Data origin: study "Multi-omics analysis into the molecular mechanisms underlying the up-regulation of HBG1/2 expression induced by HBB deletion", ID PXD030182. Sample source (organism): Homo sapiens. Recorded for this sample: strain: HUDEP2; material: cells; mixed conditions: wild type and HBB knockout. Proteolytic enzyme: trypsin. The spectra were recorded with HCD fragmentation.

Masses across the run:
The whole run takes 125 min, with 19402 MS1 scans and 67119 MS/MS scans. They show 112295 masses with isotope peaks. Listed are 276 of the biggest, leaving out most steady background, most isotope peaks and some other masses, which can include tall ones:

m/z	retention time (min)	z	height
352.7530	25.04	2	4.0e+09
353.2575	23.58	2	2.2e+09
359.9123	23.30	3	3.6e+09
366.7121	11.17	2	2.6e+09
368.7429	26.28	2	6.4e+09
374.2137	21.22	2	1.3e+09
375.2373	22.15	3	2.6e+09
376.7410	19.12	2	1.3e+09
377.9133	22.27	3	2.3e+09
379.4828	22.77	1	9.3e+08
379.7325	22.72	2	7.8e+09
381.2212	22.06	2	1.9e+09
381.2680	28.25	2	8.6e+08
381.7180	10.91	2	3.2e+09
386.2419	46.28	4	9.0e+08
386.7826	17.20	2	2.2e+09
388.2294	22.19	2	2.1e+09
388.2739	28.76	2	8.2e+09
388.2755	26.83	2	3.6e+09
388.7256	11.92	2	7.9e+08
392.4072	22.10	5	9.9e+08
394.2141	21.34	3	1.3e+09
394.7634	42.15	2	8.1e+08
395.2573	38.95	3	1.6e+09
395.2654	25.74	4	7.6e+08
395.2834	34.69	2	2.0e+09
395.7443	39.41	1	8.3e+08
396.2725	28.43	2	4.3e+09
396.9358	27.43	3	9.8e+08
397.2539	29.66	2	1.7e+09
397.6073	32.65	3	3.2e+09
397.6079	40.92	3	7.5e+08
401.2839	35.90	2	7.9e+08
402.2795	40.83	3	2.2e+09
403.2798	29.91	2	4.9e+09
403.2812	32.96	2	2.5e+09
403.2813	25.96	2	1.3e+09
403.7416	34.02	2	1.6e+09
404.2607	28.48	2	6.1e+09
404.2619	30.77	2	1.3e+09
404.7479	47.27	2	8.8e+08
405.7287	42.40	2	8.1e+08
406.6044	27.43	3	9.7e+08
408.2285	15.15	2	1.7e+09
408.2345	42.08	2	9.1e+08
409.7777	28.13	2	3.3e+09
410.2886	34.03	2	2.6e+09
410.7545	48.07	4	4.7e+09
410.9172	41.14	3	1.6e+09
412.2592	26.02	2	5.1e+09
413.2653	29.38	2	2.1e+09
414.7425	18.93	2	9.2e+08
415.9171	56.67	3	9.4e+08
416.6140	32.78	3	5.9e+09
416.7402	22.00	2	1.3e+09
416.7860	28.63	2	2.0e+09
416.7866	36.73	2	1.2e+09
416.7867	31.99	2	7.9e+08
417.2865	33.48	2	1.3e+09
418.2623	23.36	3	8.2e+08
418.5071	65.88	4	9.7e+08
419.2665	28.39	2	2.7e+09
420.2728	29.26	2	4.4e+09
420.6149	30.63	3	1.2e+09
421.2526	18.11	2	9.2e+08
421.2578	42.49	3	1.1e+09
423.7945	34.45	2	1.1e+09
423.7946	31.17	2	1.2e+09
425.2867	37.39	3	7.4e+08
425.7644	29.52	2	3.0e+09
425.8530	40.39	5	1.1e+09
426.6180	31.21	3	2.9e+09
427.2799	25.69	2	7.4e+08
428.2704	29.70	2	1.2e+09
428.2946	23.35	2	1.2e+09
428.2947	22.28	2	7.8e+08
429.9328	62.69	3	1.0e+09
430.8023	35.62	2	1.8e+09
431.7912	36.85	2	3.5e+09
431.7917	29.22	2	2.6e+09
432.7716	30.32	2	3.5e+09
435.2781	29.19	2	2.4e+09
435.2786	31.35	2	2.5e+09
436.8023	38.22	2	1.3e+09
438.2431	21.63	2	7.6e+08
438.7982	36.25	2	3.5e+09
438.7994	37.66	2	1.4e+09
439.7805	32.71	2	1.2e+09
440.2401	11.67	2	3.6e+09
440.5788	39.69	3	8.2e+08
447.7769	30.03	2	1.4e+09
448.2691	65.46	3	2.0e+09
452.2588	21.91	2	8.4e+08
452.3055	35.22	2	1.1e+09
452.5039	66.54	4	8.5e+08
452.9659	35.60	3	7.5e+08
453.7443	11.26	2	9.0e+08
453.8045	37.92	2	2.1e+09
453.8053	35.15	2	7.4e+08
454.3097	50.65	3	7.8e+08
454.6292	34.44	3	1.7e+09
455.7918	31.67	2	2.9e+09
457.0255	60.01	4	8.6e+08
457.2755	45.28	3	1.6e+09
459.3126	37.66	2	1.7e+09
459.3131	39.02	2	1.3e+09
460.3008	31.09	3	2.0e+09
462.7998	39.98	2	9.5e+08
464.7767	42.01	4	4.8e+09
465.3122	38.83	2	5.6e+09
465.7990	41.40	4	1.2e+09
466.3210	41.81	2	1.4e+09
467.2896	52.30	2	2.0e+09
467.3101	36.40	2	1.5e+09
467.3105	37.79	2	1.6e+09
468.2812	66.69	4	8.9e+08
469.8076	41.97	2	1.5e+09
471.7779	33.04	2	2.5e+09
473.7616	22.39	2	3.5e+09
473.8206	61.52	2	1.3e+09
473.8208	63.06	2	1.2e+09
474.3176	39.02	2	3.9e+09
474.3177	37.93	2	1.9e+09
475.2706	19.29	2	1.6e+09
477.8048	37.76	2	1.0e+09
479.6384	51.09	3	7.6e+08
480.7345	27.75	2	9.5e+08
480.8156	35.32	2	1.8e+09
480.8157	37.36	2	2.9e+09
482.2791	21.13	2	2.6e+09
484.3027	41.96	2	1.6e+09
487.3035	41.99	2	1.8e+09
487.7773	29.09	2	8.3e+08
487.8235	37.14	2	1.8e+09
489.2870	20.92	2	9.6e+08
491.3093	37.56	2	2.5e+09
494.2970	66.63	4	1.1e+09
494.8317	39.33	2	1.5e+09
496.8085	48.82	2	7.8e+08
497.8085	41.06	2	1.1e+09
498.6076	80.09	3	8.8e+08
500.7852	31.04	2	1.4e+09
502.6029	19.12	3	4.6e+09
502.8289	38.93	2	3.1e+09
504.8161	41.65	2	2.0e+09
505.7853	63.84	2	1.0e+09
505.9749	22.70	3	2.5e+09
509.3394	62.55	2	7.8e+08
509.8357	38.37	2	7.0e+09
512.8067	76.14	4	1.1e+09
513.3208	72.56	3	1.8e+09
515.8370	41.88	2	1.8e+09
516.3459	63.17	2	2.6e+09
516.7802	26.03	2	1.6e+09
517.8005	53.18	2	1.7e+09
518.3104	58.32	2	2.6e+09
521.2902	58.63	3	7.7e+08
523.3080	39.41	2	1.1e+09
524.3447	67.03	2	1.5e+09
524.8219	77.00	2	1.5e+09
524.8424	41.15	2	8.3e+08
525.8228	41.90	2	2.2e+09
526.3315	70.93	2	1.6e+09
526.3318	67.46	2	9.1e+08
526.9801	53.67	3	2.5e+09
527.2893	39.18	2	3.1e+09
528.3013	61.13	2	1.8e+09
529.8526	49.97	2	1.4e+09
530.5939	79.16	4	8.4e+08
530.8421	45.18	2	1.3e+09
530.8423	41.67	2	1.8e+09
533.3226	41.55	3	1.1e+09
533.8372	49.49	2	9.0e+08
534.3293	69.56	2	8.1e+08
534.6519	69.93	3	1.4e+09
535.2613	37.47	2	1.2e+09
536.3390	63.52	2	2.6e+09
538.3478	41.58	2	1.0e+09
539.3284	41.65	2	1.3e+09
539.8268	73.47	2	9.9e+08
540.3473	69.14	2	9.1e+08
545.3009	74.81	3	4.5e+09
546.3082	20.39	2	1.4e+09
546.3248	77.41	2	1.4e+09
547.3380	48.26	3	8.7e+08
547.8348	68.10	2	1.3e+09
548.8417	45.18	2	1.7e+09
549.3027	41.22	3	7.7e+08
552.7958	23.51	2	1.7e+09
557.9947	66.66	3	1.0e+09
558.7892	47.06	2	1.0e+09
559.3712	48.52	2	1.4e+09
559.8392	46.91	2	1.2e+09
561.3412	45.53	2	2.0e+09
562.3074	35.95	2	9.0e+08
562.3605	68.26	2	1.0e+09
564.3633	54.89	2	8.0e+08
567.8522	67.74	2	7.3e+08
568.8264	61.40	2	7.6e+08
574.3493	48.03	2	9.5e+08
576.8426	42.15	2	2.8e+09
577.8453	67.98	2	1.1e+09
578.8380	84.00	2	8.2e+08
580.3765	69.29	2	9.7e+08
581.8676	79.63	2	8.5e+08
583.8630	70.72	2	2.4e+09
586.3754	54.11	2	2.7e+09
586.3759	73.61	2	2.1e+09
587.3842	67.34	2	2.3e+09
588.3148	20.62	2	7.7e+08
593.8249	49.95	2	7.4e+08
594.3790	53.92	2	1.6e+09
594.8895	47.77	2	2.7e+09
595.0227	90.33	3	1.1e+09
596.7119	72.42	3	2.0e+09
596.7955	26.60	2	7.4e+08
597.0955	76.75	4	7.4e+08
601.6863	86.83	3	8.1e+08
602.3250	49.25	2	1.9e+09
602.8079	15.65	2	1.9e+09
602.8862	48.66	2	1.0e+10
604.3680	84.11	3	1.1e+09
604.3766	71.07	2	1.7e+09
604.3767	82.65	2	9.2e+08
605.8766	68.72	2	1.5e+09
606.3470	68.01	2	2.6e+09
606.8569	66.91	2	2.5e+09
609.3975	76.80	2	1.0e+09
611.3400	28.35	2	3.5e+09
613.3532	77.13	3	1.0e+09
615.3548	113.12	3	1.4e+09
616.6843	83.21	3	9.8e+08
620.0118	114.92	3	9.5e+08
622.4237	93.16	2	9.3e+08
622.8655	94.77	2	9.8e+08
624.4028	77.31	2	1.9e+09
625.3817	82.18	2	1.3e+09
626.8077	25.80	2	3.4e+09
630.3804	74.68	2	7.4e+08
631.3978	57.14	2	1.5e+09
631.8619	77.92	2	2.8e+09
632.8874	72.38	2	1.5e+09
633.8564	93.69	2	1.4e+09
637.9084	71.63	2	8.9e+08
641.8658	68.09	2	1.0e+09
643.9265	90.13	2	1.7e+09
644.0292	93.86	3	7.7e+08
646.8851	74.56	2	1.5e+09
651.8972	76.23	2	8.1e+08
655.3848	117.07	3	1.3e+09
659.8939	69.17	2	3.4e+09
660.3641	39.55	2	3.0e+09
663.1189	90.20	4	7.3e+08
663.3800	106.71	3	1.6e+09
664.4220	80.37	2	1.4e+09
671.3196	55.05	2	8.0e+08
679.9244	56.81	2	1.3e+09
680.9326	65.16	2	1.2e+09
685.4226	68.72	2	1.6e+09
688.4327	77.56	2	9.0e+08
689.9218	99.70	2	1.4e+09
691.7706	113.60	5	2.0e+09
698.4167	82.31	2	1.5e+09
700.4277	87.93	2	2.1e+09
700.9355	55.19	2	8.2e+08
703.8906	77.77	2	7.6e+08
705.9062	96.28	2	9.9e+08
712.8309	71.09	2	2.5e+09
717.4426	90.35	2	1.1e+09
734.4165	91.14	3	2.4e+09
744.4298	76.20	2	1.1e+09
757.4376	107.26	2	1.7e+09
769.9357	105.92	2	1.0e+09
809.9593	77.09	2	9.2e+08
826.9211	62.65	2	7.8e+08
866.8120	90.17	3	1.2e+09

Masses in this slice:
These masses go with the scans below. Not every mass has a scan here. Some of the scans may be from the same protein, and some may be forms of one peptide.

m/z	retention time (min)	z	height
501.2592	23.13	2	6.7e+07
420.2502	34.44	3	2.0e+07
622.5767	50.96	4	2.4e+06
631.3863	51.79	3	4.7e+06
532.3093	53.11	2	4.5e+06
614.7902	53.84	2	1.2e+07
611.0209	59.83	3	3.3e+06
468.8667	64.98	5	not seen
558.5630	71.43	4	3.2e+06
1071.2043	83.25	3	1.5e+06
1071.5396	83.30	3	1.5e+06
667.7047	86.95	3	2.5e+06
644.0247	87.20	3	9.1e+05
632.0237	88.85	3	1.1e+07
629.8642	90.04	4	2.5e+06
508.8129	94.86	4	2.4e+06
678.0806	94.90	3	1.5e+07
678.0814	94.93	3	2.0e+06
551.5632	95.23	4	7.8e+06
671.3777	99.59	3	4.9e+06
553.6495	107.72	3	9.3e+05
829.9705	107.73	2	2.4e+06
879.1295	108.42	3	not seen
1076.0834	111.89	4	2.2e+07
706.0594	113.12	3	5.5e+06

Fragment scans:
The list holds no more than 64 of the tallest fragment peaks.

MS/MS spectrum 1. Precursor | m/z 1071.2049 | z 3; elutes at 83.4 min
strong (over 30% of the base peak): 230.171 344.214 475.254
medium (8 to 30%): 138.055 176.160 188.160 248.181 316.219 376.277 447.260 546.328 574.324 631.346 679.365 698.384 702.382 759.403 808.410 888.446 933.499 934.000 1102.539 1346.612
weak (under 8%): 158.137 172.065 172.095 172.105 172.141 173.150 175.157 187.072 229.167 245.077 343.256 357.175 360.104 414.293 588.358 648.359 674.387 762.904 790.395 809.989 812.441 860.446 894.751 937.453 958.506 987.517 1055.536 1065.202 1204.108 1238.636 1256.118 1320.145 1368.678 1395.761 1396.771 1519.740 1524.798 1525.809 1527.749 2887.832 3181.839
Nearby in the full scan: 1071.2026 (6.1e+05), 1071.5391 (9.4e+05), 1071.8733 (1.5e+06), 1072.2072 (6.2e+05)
Peak identities: {"internal GE": 187.072, "tag ion": 230.171, "internal DE": 245.077, "a1": 316.219, "b1": 344.214, "internal AGEV": 357.175, "internal DED": 360.104, "y1": 376.277, "a2": 447.260, "b2": 475.254, "a3": 546.328, "b3": 574.324, "internal ETK[+229.1629]": 588.358, "b4": 631.346, "a5": 674.387, "y3": 679.365, "y7++": 698.384, "b5": 702.382, "b6": 759.403, "y8++": 762.904, "y4-H2O": 790.395, "y4": 808.410, "y9++": 812.441, "a7": 860.446, "b7": 888.446, "y11++": 933.499, "y11++ isotope": 934.000, "y5": 937.453, "b8": 987.517, "y13++": 1055.536, "prec-H2O+++": 1065.202, "b9": 1102.539, "b11": 1346.612, "y7": 1395.761, "y8": 1524.798, "y8 isotope": 1525.809}
Match: [+229.1629]-NMVGAGEVDEDLEVETK[+229.1629]EEC[+71.0371]EK[+229.1629], fairly high
Protein: Splicing factor 45 (RBM17, Q96I25)

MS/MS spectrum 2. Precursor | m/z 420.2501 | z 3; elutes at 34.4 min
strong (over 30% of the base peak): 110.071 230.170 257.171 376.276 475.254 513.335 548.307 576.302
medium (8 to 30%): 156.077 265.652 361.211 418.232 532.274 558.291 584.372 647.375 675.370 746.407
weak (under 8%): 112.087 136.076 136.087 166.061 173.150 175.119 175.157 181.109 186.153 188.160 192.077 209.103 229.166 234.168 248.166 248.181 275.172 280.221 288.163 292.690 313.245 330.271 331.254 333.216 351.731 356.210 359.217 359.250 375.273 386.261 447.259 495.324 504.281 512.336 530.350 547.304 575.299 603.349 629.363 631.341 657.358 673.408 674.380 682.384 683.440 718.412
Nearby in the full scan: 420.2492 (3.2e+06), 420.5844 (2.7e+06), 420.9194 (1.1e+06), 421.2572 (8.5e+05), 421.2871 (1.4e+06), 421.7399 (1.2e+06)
Peak identities: {"imm H": 110.071, "internal AH-CO": 181.109, "internal AH": 209.103, "tag ion": 230.170, "y2++": 257.171, "y3++": 292.690, "a1": 333.216, "y1-NH3": 359.250, "b1": 361.211, "y1": 376.276, "b2": 418.232, "a3": 447.259, "b3": 475.254, "y2-H2O": 495.324, "y2": 513.335, "a4": 548.307, "b4-H2O": 558.291, "b4": 576.302, "y3": 584.372, "a5": 647.375, "b5-H2O": 657.358, "b5": 675.370, "y4": 683.440, "a6": 718.412, "b6": 746.407}
Match: [TMT6plex]-MGGTVAHK[TMT6plex], high
Protein: Splicing factor 45 (RBM17, Q96I25)

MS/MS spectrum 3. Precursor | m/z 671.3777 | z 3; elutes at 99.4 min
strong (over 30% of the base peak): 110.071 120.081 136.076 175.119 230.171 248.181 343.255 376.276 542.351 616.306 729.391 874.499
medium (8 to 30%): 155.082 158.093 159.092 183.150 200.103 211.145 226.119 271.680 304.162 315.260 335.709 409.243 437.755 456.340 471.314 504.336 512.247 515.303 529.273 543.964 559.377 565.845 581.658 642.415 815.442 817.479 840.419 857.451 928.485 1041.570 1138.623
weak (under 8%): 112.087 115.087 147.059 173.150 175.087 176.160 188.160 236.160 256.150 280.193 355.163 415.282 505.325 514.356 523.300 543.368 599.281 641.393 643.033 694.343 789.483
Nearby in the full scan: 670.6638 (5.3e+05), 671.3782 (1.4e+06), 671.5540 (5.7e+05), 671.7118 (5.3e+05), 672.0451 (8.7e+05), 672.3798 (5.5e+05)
Peak identities: {"imm R-NH3": 112.087, "imm F": 120.081, "internal GP": 155.082, "y1-NH3": 158.093, "y1": 175.119, "internal PL-CO": 183.150, "internal QA": 200.103, "internal PL": 211.145, "internal PQ": 226.119, "tag ion": 230.171, "y2": 304.162, "a1": 315.260, "b1": 343.255, "internal PQE": 355.163, "b2": 471.314, "y4-NH3": 512.247, "a3": 514.356, "y4": 529.273, "b3": 542.351, "y5-NH3": 599.281, "y5": 616.306, "y6": 729.391, "a5": 789.483, "b5": 817.479, "y7-NH3": 840.419, "y7": 857.451, "b6": 874.499, "y8": 928.485, "y9": 1041.570, "y10": 1138.623}
Match: [TMT6plex]-IQAQFGPLAQLSPQER, high
Protein: Signal transducer and activator of transcription 5B (STAT5B, P51692)

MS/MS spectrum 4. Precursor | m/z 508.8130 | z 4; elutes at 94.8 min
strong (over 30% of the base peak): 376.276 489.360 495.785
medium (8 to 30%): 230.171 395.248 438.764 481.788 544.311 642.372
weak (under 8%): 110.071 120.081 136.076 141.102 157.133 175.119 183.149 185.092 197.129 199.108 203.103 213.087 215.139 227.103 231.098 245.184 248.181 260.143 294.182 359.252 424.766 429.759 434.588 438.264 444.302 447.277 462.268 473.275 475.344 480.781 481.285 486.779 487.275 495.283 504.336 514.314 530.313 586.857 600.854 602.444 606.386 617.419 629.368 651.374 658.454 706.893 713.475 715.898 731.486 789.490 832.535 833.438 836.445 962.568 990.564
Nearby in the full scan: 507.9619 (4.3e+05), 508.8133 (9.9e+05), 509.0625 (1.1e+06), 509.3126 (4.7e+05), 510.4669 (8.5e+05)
Peak identities: {"internal LT-H2O": 197.129, "internal TE-CO": 203.103, "internal TE-H2O": 213.087, "internal LT": 215.139, "tag ion": 230.171, "internal TE": 231.098, "y2++": 245.184, "y1-NH3": 359.252, "y1": 376.276, "b3++": 395.248, "b4-H2O++": 429.759, "b4++": 438.764, "b5-H2O++": 486.779, "b5-NH3++": 487.275, "y2": 489.360, "b5++": 495.785, "b6++": 544.311, "b7++": 600.854, "y3": 602.444, "b8-H2O++": 642.372, "b8++": 651.374, "b9-H2O++": 706.893, "y4-H2O": 713.475, "b9++": 715.898, "y4": 731.486, "b3": 789.490, "y5": 832.535, "a5": 962.568, "b5": 990.564}
Match: [TMT6plex]-K[TMT6plex]SDSNPLTEILK[TMT6plex], high
Protein: Splicing factor 45 (RBM17, Q96I25)

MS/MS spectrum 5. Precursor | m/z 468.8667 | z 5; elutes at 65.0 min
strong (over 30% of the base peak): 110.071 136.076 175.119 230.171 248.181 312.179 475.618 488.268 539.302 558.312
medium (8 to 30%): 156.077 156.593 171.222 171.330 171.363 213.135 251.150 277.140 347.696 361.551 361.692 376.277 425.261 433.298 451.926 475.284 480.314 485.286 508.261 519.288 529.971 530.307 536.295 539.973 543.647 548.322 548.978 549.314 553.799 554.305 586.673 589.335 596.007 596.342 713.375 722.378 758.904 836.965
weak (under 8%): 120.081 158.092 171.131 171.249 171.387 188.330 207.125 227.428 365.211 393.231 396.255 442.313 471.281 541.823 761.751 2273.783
Peak identities: none
Match: none found

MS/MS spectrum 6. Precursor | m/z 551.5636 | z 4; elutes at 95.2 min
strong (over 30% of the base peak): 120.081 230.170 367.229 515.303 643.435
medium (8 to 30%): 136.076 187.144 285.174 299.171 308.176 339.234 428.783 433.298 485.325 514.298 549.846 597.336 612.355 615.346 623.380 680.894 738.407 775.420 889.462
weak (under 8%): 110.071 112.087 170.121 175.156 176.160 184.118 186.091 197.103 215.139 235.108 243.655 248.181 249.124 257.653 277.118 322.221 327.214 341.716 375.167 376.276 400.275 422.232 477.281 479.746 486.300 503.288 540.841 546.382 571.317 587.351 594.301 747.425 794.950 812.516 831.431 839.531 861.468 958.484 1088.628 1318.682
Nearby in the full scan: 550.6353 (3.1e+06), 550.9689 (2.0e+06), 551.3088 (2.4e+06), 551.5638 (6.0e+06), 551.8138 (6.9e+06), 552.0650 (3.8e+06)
Peak identities: {"imm H": 110.071, "imm R-NH3": 112.087, "imm F": 120.081, "b1++": 184.118, "internal TI-CO": 187.144, "internal TI": 215.139, "tag ion": 230.170, "internal FT": 249.124, "b2++": 257.653, "internal FE": 277.118, "b3-H2O++": 299.171, "b3++": 308.176, "y4++": 322.221, "internal IGR": 327.214, "a1": 339.234, "b1": 367.229, "y1": 376.276, "y5++": 400.275, "b5++": 422.232, "y6++": 428.783, "y2": 433.298, "b6++": 479.746, "y7++": 485.325, "a2": 486.300, "b2": 514.298, "y8-H2O++": 540.841, "y3": 546.382, "y8++": 549.846, "a3": 587.351, "b3-H2O": 597.336, "b3": 615.346, "y9++": 623.380, "y4": 643.435, "y10++": 680.894, "y11++": 738.407, "y12++": 794.950, "y6-NH3": 839.531, "b6": 958.484}
Match: [TMT6plex]-HFTIDDFEIGRPLGK[TMT6plex], high
Protein: Aurora kinase B (AURKB, Q96GD4)

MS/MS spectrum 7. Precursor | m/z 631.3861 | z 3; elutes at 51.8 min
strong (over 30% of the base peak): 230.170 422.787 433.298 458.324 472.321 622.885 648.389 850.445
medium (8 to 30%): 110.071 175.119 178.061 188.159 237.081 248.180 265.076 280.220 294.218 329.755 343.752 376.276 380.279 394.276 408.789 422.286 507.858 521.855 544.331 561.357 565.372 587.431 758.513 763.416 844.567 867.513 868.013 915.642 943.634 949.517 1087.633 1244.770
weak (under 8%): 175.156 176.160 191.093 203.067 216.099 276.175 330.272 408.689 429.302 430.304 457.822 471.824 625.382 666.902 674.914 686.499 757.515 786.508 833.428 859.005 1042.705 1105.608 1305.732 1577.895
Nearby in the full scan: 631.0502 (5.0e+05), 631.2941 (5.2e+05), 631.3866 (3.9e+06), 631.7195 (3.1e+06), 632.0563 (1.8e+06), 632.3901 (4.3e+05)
Peak identities: {"internal SD": 203.067, "internal SQ": 216.099, "tag ion": 230.170, "b1++": 294.218, "b2++": 343.752, "y1": 376.276, "b3++": 394.276, "b4++": 422.787, "y2": 433.298, "b5++": 472.321, "b6++": 521.855, "y3-NH3": 544.331, "y3": 561.357, "b7++": 565.372, "b1": 587.431, "b8++": 622.885, "prec-H2O+++": 625.382, "y4": 648.389, "b2": 686.499, "y5": 763.416, "y6-NH3": 833.428, "b4": 844.567, "y6": 850.445, "a5": 915.642, "b5": 943.634, "y7": 949.517, "b6": 1042.705, "y9": 1105.608, "b8": 1244.770, "y11": 1305.732}
Match: [TMT6plex]-K[TMT6plex]VTGVVSDSQGK[TMT6plex], high
Protein: Oxysterol-binding protein 2 (OSBP2, Q969R2)

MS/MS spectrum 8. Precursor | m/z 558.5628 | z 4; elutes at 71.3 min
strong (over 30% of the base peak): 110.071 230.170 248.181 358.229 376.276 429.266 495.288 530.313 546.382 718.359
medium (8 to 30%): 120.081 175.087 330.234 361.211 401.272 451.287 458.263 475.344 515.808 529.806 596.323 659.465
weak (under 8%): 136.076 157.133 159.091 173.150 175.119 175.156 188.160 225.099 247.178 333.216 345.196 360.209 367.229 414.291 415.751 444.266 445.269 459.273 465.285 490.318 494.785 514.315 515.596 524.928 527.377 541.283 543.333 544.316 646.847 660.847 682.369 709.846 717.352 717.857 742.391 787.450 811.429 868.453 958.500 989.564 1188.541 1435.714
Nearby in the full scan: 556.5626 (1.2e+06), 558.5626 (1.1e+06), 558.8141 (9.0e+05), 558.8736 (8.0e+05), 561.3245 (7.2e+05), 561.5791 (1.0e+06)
Peak identities: none
Match: no confident match

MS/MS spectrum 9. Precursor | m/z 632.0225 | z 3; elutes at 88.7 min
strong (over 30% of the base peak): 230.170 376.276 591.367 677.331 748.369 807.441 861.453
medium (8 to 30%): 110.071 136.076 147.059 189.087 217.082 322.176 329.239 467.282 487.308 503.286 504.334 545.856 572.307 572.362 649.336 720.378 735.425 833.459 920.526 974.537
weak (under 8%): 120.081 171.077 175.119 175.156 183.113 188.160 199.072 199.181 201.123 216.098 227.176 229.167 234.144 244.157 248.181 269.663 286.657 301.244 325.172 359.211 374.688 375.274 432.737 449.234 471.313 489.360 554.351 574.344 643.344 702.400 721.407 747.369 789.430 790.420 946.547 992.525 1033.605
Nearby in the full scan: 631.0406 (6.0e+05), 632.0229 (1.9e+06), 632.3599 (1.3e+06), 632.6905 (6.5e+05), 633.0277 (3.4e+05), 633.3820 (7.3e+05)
Peak identities: {"internal IS-H2O": 183.113, "internal SE-CO": 189.087, "internal SE-H2O": 199.072, "internal LL-CO": 199.181, "internal IS": 201.123, "internal SQ": 216.098, "internal SE": 217.082, "internal LL": 227.176, "tag ion": 230.170, "y2-NH3++": 244.157, "a1": 301.244, "b1": 329.239, "y1": 376.276, "y2-NH3": 487.308, "b2": 503.286, "y2": 504.334, "y3-NH3": 574.344, "y3": 591.367, "a3": 649.336, "b3": 677.331, "y4-H2O": 702.400, "a4": 720.378, "b4": 748.369, "y5-H2O": 789.430, "y5-NH3": 790.420, "y5": 807.441, "a5": 833.459, "b5": 861.453, "y6": 920.526, "a6": 946.547, "b6": 974.537, "y7": 1033.605}
Match: [+229.1629]-VC[+71.0371]C[+71.0371]ALLISESQK[+229.1629], fairly high
Protein: Zinc finger protein 346 (ZNF346, Q9UL40)

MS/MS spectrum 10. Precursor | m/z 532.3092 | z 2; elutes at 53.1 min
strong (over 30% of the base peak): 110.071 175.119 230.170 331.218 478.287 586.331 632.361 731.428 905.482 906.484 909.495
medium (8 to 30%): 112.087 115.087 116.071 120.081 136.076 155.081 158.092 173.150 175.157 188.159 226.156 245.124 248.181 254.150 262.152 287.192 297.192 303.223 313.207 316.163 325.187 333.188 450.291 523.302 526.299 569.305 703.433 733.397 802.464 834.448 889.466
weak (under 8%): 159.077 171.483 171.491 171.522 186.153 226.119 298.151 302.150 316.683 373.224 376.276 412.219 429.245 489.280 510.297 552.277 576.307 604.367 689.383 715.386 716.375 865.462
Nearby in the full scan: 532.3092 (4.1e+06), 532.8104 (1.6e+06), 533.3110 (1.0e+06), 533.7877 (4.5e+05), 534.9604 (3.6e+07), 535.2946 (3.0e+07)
Peak identities: {"imm R-NH3": 112.087, "imm F": 120.081, "internal PG": 155.081, "y1-NH3": 158.092, "internal AS": 159.077, "y1": 175.119, "tag ion": 230.170, "y2-NH3": 245.124, "internal PGV": 254.150, "y2": 262.152, "internal FPG": 302.150, "a1": 303.223, "y3-NH3": 316.163, "internal PGVA": 325.187, "b1": 331.218, "y3": 333.188, "internal PGVAS": 412.219, "a2": 450.291, "b2": 478.287, "y5": 489.280, "prec-H2O++": 523.302, "y6-NH3": 569.305, "y6": 586.331, "a4": 604.367, "b4": 632.361, "a5": 703.433, "y7-H2O": 715.386, "y7-NH3": 716.375, "b5": 731.428, "y7": 733.397, "b6": 802.464}
Match: [TMT6plex]-TFPGVASR, high
Protein: Cell division cycle-associated protein 7 (CDCA7, Q9BWT1)

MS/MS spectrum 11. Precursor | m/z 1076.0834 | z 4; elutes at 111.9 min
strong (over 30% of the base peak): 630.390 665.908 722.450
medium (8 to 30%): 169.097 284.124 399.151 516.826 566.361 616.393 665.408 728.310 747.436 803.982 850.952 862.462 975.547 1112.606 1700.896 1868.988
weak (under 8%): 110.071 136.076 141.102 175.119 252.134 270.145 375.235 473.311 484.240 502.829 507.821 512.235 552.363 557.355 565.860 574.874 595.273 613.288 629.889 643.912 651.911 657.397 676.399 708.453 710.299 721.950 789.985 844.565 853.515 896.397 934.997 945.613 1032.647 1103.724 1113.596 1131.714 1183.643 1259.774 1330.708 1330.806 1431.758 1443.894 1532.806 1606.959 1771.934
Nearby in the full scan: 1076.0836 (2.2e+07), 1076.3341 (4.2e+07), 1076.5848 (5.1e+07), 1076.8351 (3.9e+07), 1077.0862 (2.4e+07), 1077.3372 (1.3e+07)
Peak identities: {"imm H": 110.071, "imm Y": 136.076, "internal PA-CO": 141.102, "internal PA": 169.097, "y1": 175.119, "internal PAT-H2O": 252.134, "internal PAT": 270.145, "internal PAD": 284.124, "y3": 375.235, "internal PADD": 399.151, "b5++": 473.311, "b6-H2O++": 507.821, "internal PADDL": 512.235, "b6++": 516.826, "b7-H2O++": 557.355, "b7++": 566.361, "b8++": 630.390, "b9-NH3++": 657.397, "b9++": 665.908, "y6": 676.399, "b10++": 722.450, "y7": 747.436, "b11++": 803.982, "b4": 844.565, "y16++": 850.952, "b12++": 853.515, "y8": 862.462, "y18++": 934.997, "b5": 945.613, "y9": 975.547, "b6": 1032.647, "a7": 1103.724, "y10": 1112.606, "b7": 1131.714, "y11": 1183.643, "b8": 1259.774, "y12": 1330.708, "b9": 1330.806, "y13": 1431.758, "b10": 1443.894, "y14": 1532.806, "b11": 1606.959, "y16": 1700.896, "y17": 1771.934, "y18": 1868.988}
Match: [TMT6plex]-K[TMT6plex]GSITSVQAIYVPADDLTDPAPATTFAHLDATTVLSR, high
Protein: ATP synthase F(1) complex subunit beta, mitochondrial (ATP5F1B, P06576)

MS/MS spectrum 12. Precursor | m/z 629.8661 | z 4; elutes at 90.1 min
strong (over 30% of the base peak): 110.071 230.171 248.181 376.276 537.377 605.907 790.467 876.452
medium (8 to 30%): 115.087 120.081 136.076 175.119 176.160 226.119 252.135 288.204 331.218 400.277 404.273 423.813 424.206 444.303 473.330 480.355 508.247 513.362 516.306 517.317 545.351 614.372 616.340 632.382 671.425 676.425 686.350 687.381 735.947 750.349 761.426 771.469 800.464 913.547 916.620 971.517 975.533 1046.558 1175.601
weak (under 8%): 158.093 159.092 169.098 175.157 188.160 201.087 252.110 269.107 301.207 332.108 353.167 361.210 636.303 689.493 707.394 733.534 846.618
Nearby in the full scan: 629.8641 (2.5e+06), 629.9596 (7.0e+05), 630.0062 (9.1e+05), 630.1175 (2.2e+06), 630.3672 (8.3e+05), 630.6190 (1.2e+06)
Peak identities: {"imm H": 110.071, "internal AE": 201.087, "tag ion": 230.171, "internal HN": 252.110, "internal MH": 269.107, "b1": 331.218, "internal SED": 332.108, "y1": 376.276, "y6+++": 404.273, "y3++": 423.813, "b2": 444.303, "y4++": 480.355, "y5++": 537.377, "b3": 545.351, "y6++": 605.907, "b4-H2O": 614.372, "b4": 632.382, "y7++": 671.425, "y2": 733.534, "y8++": 735.947, "b5": 761.426, "y9++": 771.469, "y3": 846.618, "b6": 876.452, "b8": 1046.558, "b9": 1175.601}
Match: [TMT6plex]-TITSEDVAEMHNILK[TMT6plex]K[TMT6plex], high
Protein: Phosphatidylinositol 5-phosphate 4-kinase type-2 alpha (PIP4K2A, P48426)

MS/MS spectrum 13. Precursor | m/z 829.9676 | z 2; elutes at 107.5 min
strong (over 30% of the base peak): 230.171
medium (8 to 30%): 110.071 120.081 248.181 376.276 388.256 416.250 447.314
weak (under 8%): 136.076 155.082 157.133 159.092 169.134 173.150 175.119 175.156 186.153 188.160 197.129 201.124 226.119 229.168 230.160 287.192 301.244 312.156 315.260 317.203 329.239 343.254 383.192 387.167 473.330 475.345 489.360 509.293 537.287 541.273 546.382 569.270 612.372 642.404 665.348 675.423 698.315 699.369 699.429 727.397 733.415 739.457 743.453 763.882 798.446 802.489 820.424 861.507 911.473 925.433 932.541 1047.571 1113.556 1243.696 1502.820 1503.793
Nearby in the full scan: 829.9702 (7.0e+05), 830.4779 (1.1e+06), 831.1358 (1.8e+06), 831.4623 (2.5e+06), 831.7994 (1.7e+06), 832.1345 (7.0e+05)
Peak identities: {"imm W": 159.092, "tag ion": 230.171, "internal PVD": 312.156, "y1": 376.276, "internal PVDA": 383.192, "internal AWE": 387.167, "a1": 388.256, "b1": 416.250, "y2": 447.314, "y3": 546.382, "internal PVDAW": 569.270, "b3": 612.372, "y4": 675.423, "internal PVDAWE": 698.315, "b4": 727.397, "y5": 861.507, "y6": 932.541, "y7": 1047.571, "b7": 1113.556, "y9": 1243.696}
Match: [TMT6plex]-WPVDAWEVAK[TMT6plex], high
Protein: Uncharacterized protein CXorf38 (CXorf38, Q8TB03)

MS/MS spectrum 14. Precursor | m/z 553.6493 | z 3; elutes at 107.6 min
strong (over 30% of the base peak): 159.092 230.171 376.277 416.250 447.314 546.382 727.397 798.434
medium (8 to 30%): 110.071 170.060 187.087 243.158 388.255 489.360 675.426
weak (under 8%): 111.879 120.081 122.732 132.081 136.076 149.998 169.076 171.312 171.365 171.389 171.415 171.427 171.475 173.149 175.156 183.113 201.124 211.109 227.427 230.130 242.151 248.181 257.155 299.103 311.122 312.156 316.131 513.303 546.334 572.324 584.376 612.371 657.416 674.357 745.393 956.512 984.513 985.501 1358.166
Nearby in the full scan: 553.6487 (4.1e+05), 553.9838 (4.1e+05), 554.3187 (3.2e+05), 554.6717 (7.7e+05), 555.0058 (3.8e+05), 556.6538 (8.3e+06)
Same neutral mass as scan 13, at another charge and at about the same time. Recurring here: that scan's b1, b3, b4, y1, y2, y3 and y4.
Peak identities: {"imm W": 159.092, "tag ion": 230.171, "internal PVD": 312.156, "internal WE": 316.131, "y1": 376.277, "a1": 388.255, "b1": 416.250, "y2": 447.314, "b2": 513.303, "y3": 546.382, "a3": 584.376, "b3": 612.371, "y4-H2O": 657.416, "y4": 675.426, "b4": 727.397, "b5": 798.434, "b6": 984.513}
Match: [TMT6plex]-WPVDAWEVAK[TMT6plex], high
Protein: Uncharacterized protein CXorf38 (CXorf38, Q8TB03)

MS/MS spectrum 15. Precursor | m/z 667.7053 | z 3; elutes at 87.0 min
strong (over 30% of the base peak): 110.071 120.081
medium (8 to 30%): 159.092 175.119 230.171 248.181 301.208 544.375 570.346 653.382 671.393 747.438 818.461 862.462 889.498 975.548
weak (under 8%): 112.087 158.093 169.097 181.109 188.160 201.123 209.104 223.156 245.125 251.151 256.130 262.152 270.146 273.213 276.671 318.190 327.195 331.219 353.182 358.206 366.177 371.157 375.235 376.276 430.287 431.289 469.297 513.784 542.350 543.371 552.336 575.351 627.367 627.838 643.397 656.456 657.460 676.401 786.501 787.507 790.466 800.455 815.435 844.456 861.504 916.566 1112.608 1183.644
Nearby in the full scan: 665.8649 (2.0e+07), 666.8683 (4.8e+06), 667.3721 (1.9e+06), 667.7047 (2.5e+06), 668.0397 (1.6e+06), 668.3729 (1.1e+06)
Against scan 11, the neutral mass is about 2300.21 Da lighter. The peaks in common include scan 11's y1, y3, y6, y7, y8, y9, y10 and y11.
Peak identities: {"imm H": 110.071, "imm R-NH3": 112.087, "imm F": 120.081, "y1-NH3": 158.093, "internal PA": 169.097, "y1": 175.119, "internal AH-CO": 181.109, "internal TV": 201.123, "internal AH": 209.104, "internal HL-CO": 223.156, "tag ion": 230.171, "y2-NH3": 245.125, "internal HL": 251.151, "y2": 262.152, "internal PAT": 270.146, "a1": 273.213, "b1": 301.208, "y3-NH3": 358.206, "internal HLD": 366.177, "y3": 375.235, "b3": 469.297, "b8++": 513.784, "a4": 542.350, "b4-H2O": 552.336, "b4": 570.346, "y5": 575.351, "b10++": 627.838, "a5": 643.397, "b5-H2O": 653.382, "b5": 671.393, "y6": 676.401, "y7": 747.438, "a6": 790.466, "b6-H2O": 800.455, "b6": 818.461, "y8-H2O": 844.456, "a7": 861.504, "y8": 862.462, "b7": 889.498, "y9": 975.548, "y10": 1112.608, "y11": 1183.644}
Match: [TMT6plex]-APATTFAHLDATTVLSR, high
Protein: ATP synthase F(1) complex subunit beta, mitochondrial (ATP5F1B, P06576)

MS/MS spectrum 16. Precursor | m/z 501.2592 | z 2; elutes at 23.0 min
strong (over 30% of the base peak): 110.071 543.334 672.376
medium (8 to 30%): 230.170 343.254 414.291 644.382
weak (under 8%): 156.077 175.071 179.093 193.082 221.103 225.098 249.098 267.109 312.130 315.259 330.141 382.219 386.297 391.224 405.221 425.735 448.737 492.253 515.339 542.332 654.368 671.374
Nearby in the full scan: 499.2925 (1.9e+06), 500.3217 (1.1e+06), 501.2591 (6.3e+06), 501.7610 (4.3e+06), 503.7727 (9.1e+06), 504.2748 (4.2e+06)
Peak identities: {"imm H": 110.071, "y2-H2O": 175.071, "y2": 193.082, "internal HS": 225.098, "tag ion": 230.170, "internal EH-H2O": 249.098, "internal EH": 267.109, "y3-H2O": 312.130, "a1": 315.259, "y3": 330.141, "b1": 343.254, "a2": 386.297, "b5++": 405.221, "b2": 414.291, "b6++": 448.737, "prec-H2O++": 492.253, "a3": 515.339, "b3": 543.334, "a4": 644.382, "b4-H2O": 654.368, "b4": 672.376}
Match: [TMT6plex]-LAEEHSS, high
Protein: ATP synthase F(1) complex subunit beta, mitochondrial (ATP5F1B, P06576)

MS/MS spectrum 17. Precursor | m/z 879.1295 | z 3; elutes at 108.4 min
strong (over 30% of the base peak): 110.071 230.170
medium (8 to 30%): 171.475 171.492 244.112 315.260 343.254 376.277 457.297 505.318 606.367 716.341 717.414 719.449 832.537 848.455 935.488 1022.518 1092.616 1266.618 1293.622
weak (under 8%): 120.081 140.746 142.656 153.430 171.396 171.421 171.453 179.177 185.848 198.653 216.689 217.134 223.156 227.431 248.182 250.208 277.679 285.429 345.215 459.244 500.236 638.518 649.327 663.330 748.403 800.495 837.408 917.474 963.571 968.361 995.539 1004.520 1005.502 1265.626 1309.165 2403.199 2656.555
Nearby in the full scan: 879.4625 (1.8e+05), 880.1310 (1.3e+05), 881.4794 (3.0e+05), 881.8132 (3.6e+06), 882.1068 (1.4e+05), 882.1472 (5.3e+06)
Peak identities: {"imm H": 110.071, "tag ion": 230.170, "a1": 315.260, "b1": 343.254, "y1": 376.277, "b2": 457.297, "y2": 505.318, "y3": 606.367, "b4": 717.414, "y4": 719.449, "y5": 832.537, "b5": 848.455, "b6-H2O": 917.474, "b6": 935.488, "y6": 963.571, "b7-NH3": 1005.502, "b7": 1022.518, "y7": 1092.616, "a9": 1265.626, "b9": 1293.622}
Match: [+229.1629]-INPYMSSPC[+71.0371]HIEMILTEK[+229.1629], fairly high
Protein: Large ribosomal subunit protein uL22 (RPL17, P18621)

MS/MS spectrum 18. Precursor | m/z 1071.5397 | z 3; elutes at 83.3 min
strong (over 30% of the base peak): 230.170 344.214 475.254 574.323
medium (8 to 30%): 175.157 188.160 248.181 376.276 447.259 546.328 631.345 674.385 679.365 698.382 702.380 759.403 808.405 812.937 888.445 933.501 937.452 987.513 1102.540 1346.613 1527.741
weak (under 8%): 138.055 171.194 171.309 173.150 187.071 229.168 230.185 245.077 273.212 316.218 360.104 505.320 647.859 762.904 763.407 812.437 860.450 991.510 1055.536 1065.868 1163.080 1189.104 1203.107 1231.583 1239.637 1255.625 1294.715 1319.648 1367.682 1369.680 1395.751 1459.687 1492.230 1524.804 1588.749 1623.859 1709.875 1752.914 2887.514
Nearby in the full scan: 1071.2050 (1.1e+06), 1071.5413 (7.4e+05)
Peak identities: {"internal GE": 187.071, "tag ion": 230.170, "internal DE": 245.077, "a1": 316.218, "b1": 344.214, "internal DED": 360.104, "y1": 376.276, "a2": 447.259, "b2": 475.254, "y2": 505.320, "a3": 546.328, "b3": 574.323, "b4": 631.345, "y6++": 647.859, "a5": 674.385, "y3": 679.365, "y7++": 698.382, "b5": 702.380, "b6": 759.403, "y8++": 762.904, "y8++ isotope": 763.407, "y4": 808.405, "y9++": 812.437, "y9++ isotope": 812.937, "a7": 860.450, "b7": 888.445, "y11++": 933.501, "y5": 937.452, "b8": 987.513, "y13++": 1055.536, "b9": 1102.540, "b10": 1231.583, "y17++": 1255.625, "y6": 1294.715, "y19++": 1319.648, "b11": 1346.613, "y7": 1395.751, "b12": 1459.687, "y8": 1524.804, "b13": 1588.749, "y9": 1623.859, "y10": 1752.914}
Match: [+229.1629]-NMVGAGEVDEDLEVETK[+229.1629]EEC[+71.0371]EK[+229.1629] selected as M+1, fairly high
Protein: Splicing factor 45 (RBM17, Q96I25)

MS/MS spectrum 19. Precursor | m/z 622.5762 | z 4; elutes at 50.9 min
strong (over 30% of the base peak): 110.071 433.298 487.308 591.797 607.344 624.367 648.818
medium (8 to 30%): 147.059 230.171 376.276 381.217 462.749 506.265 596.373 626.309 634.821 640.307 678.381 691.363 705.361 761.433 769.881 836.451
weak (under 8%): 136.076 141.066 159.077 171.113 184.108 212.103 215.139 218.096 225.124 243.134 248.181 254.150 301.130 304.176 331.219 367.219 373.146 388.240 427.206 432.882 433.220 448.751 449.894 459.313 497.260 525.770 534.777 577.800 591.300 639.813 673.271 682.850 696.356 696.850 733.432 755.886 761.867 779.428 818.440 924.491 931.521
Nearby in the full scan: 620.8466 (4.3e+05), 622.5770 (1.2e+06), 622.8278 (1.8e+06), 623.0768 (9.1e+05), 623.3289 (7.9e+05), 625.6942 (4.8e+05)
Peak identities: {"imm H": 110.071, "imm Y": 136.076, "internal GT-H2O": 141.066, "internal GT": 159.077, "internal LG": 171.113, "internal IE-CO": 215.139, "internal IE-H2O": 225.124, "tag ion": 230.171, "internal IE": 243.134, "internal HY": 301.130, "y3++": 304.176, "b1": 331.219, "internal SGNN": 373.146, "y1": 376.276, "b5++": 381.217, "b2": 388.240, "b10+++": 432.882, "b10+++ isotope": 433.220, "y2": 433.298, "a3": 459.313, "b6++": 462.749, "b3": 487.308, "b7-H2O++": 497.260, "b7++": 506.265, "b8-H2O++": 525.770, "b8++": 534.777, "b9++": 591.797, "a4": 596.373, "y3": 607.344, "b4": 624.367, "b10-H2O++": 639.813, "b10-NH3++": 640.307, "b10++": 648.818, "y4": 678.381, "b11-H2O++": 696.356, "b11-NH3++": 696.850, "b11++": 705.361, "a5": 733.432, "b5": 761.433, "b12++": 769.881, "y5": 779.428, "y6-H2O": 818.440, "y6": 836.451, "b6": 924.491, "y7-H2O": 931.521}
Match: [+229.1629]-TGVHHYSGNNIELGTAC[+71.0371]GK[+229.1629], fairly high
Protein: Large ribosomal subunit protein eL30 (RPL30, P62888)

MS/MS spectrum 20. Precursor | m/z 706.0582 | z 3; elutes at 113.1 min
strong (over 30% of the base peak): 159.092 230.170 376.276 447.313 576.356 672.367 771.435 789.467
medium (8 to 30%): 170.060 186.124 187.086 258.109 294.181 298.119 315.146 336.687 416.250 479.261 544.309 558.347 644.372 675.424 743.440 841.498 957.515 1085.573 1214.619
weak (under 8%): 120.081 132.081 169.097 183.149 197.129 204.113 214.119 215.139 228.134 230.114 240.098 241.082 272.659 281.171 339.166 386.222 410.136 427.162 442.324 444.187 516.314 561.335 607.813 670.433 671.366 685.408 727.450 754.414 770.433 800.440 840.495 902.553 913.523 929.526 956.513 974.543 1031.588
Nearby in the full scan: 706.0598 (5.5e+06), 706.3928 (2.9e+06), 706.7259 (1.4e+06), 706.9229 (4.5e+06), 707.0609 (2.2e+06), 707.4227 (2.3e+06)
Peak identities: {"imm W": 159.092, "internal NV-CO": 186.124, "internal NV": 214.119, "internal QV": 228.134, "internal QE-CO": 230.114, "tag ion": 230.170, "internal QE-H2O": 240.098, "internal QE": 258.109, "internal WQ": 315.146, "y1": 376.276, "b1": 416.250, "internal WQE": 444.187, "y2": 447.313, "a2": 516.314, "b2": 544.309, "y3-H2O": 558.347, "y3": 576.356, "a3": 644.372, "b3": 672.367, "y4": 675.424, "a4": 743.440, "b4-NH3": 754.414, "b4": 771.435, "y5": 789.467, "y6": 902.553, "a5": 929.526, "b5": 957.515, "y7": 1031.588, "b6": 1085.573, "b7": 1214.619}
Match: [TMT6plex]-WQQVWQEINVEAK[TMT6plex], high
Protein: Katanin p60 ATPase-containing subunit A1 (KATNA1, O75449)

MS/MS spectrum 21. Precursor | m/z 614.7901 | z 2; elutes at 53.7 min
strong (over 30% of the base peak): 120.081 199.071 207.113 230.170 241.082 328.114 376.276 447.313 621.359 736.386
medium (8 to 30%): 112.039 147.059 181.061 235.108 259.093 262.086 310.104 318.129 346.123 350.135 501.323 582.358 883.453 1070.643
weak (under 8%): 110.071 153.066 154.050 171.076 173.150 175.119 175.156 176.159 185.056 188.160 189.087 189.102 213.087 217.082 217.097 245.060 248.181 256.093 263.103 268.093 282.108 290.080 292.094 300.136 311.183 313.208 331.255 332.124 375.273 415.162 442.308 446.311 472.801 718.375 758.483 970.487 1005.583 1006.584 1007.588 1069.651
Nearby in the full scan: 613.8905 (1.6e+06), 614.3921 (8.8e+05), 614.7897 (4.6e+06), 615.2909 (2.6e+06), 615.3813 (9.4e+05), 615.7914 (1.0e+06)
Peak identities: {"imm F": 120.081, "internal ES-CO": 189.087, "internal ES-H2O": 199.071, "internal SF-CO": 207.113, "internal ES": 217.082, "internal SF-H2O": 217.097, "tag ion": 230.170, "internal SF": 235.108, "b2-H2O": 241.082, "b2": 259.093, "internal DC[+71.0371]-CO": 262.086, "internal FD": 263.103, "internal DC[+71.0371]": 290.080, "a3": 318.129, "b3-H2O": 328.114, "internal SFD-H2O": 332.124, "b3": 346.123, "internal SFD": 350.135, "y1": 376.276, "y2": 447.313, "y3": 621.359, "y4-H2O": 718.375, "y4": 736.386, "y5": 883.453, "y6": 970.487}
Match: [+42.0106]-SESFDC[+71.0371]AK[+229.1629], fairly high
Protein: Four and a half LIM domains protein 3 (FHL3, Q13643)

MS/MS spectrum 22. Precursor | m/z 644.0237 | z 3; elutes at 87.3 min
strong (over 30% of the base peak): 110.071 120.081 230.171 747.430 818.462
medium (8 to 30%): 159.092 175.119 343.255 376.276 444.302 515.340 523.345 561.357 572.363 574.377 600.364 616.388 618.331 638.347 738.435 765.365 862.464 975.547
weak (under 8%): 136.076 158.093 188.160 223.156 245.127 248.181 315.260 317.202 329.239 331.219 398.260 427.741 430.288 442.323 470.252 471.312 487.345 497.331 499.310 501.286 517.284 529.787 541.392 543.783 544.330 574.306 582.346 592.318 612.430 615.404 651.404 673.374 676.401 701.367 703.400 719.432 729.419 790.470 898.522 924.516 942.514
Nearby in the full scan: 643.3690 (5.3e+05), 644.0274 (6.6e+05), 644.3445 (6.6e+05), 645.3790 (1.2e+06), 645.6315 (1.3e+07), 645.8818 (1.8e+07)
Against scan 15, the neutral mass is about 71.04 Da lighter. Recurring here: scan 15's y1, y6, y8 and y9. Moved by the same mass, divided by the ion's charge: that scan's b3 to 398.260 (b2 here), b4 to 499.310 (b3 here), b6 to 747.430 (b5 here), b7 to 818.462 (b6 here), b10++ to 592.318 (b9++ here).
Peak identities: {"imm H": 110.071, "imm F": 120.081, "y1-NH3": 158.093, "y1": 175.119, "tag ion": 230.171, "y2-NH3": 245.127, "b2": 398.260, "a3": 471.312, "b3": 499.310, "b4-H2O": 582.346, "b9++": 592.318, "prec-NH3+++": 638.347, "y6": 676.401, "a5": 719.432, "b5-H2O": 729.419, "b5": 747.430, "a6": 790.470, "b6": 818.462, "y8": 862.464, "y9": 975.547}
Match: [TMT6plex]-PATTFAHLDATTVLSR, high
Protein: ATP synthase F(1) complex subunit beta, mitochondrial (ATP5F1B, P06576)

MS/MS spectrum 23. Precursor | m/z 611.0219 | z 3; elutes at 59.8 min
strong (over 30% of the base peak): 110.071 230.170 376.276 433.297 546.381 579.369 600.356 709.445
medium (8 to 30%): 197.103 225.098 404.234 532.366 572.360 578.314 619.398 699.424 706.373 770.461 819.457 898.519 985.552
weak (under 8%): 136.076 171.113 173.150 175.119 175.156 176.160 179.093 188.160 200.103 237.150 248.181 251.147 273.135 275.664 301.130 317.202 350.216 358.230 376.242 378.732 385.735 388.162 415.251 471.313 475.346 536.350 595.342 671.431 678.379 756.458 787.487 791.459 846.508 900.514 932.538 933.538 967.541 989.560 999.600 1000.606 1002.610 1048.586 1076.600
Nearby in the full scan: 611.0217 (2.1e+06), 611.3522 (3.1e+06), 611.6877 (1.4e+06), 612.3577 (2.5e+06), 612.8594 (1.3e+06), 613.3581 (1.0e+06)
Peak identities: {"imm H": 110.071, "imm Y": 136.076, "internal VA": 171.113, "internal SH-CO": 197.103, "internal AQ": 200.103, "internal SH": 225.098, "tag ion": 230.170, "internal HY-CO": 273.135, "internal HY": 301.130, "b1": 317.202, "a2": 376.242, "y1": 376.276, "internal SHY": 388.162, "b2": 404.234, "y2": 433.297, "y3": 546.381, "a4": 572.360, "b4": 600.356, "a5": 671.431, "b5": 699.424, "y4": 709.445, "b6": 770.461, "y5": 846.508, "b7": 898.519, "y6": 933.538, "b8-H2O": 967.541, "b8": 985.552}
Match: [TMT6plex]-SSPVVAQSHYLGK[TMT6plex], high
Protein: Zinc finger protein 346 (ZNF346, Q9UL40)

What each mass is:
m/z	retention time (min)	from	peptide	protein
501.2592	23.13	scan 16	[TMT6plex]-LAEEHSS	ATP5F1B
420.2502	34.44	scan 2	[TMT6plex]-MGGTVAHK[TMT6plex]	RBM17
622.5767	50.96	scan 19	[+229.1629]-TGVHHYSGNNIELGTAC[+71.0371]GK[+229.1629]	RPL30
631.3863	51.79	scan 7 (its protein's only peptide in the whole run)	[TMT6plex]-K[TMT6plex]VTGVVSDSQGK[TMT6plex]	OSBP2 (rests on one peptide)
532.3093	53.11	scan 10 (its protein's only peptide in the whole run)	[TMT6plex]-TFPGVASR	CDCA7 (rests on one peptide)
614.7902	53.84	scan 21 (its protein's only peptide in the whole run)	[+42.0106]-SESFDC[+71.0371]AK[+229.1629]	FHL3 (rests on one peptide)
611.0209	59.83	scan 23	[TMT6plex]-SSPVVAQSHYLGK[TMT6plex]	ZNF346
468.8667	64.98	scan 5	no label	-
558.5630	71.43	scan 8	no label	-
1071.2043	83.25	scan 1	[+229.1629]-NMVGAGEVDEDLEVETK[+229.1629]EEC[+71.0371]EK[+229.1629]	RBM17
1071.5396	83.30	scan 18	[+229.1629]-NMVGAGEVDEDLEVETK[+229.1629]EEC[+71.0371]EK[+229.1629] selected as M+1	RBM17
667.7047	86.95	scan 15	[TMT6plex]-APATTFAHLDATTVLSR	ATP5F1B
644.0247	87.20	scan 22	[TMT6plex]-PATTFAHLDATTVLSR	ATP5F1B
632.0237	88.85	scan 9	[+229.1629]-VC[+71.0371]C[+71.0371]ALLISESQK[+229.1629]	ZNF346
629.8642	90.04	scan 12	[TMT6plex]-TITSEDVAEMHNILK[TMT6plex]K[TMT6plex]	PIP4K2A
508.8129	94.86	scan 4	[TMT6plex]-K[TMT6plex]SDSNPLTEILK[TMT6plex]	RBM17
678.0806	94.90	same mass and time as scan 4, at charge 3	[TMT6plex]-K[TMT6plex]SDSNPLTEILK[TMT6plex]	RBM17
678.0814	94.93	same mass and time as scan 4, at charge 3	[TMT6plex]-K[TMT6plex]SDSNPLTEILK[TMT6plex]	RBM17
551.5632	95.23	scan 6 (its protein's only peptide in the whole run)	[TMT6plex]-HFTIDDFEIGRPLGK[TMT6plex]	AURKB (rests on one peptide)
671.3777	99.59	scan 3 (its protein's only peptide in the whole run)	[TMT6plex]-IQAQFGPLAQLSPQER	STAT5B (rests on one peptide)
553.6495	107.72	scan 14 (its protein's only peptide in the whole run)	[TMT6plex]-WPVDAWEVAK[TMT6plex]	CXorf38 (rests on one peptide)
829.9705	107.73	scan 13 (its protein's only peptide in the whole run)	[TMT6plex]-WPVDAWEVAK[TMT6plex]	CXorf38 (rests on one peptide)
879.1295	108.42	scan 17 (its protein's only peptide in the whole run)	[+229.1629]-INPYMSSPC[+71.0371]HIEMILTEK[+229.1629]	RPL17 (rests on one peptide)
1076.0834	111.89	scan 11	[TMT6plex]-K[TMT6plex]GSITSVQAIYVPADDLTDPAPATTFAHLDATTVLSR	ATP5F1B
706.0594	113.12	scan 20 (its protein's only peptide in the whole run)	[TMT6plex]-WQQVWQEINVEAK[TMT6plex]	KATNA1 (rests on one peptide)

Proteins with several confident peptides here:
- Scans 1, 2, 4 and 18: 3 peptides of Splicing factor 45 (RBM17, Q96I25). These scans cover residues 234-241, 290-301 and 311-332 of its 401 residues.
- Scans 9 and 23: 2 peptides of Zinc finger protein 346 (ZNF346, Q9UL40). These scans cover residues 77-88 and 144-156 of its 294 residues.
- Scans 11, 15, 16 and 22: 4 peptides of ATP synthase F(1) complex subunit beta, mitochondrial (ATP5F1B, P06576). These scans cover residues 351-387 and 523-529 of its 529 residues.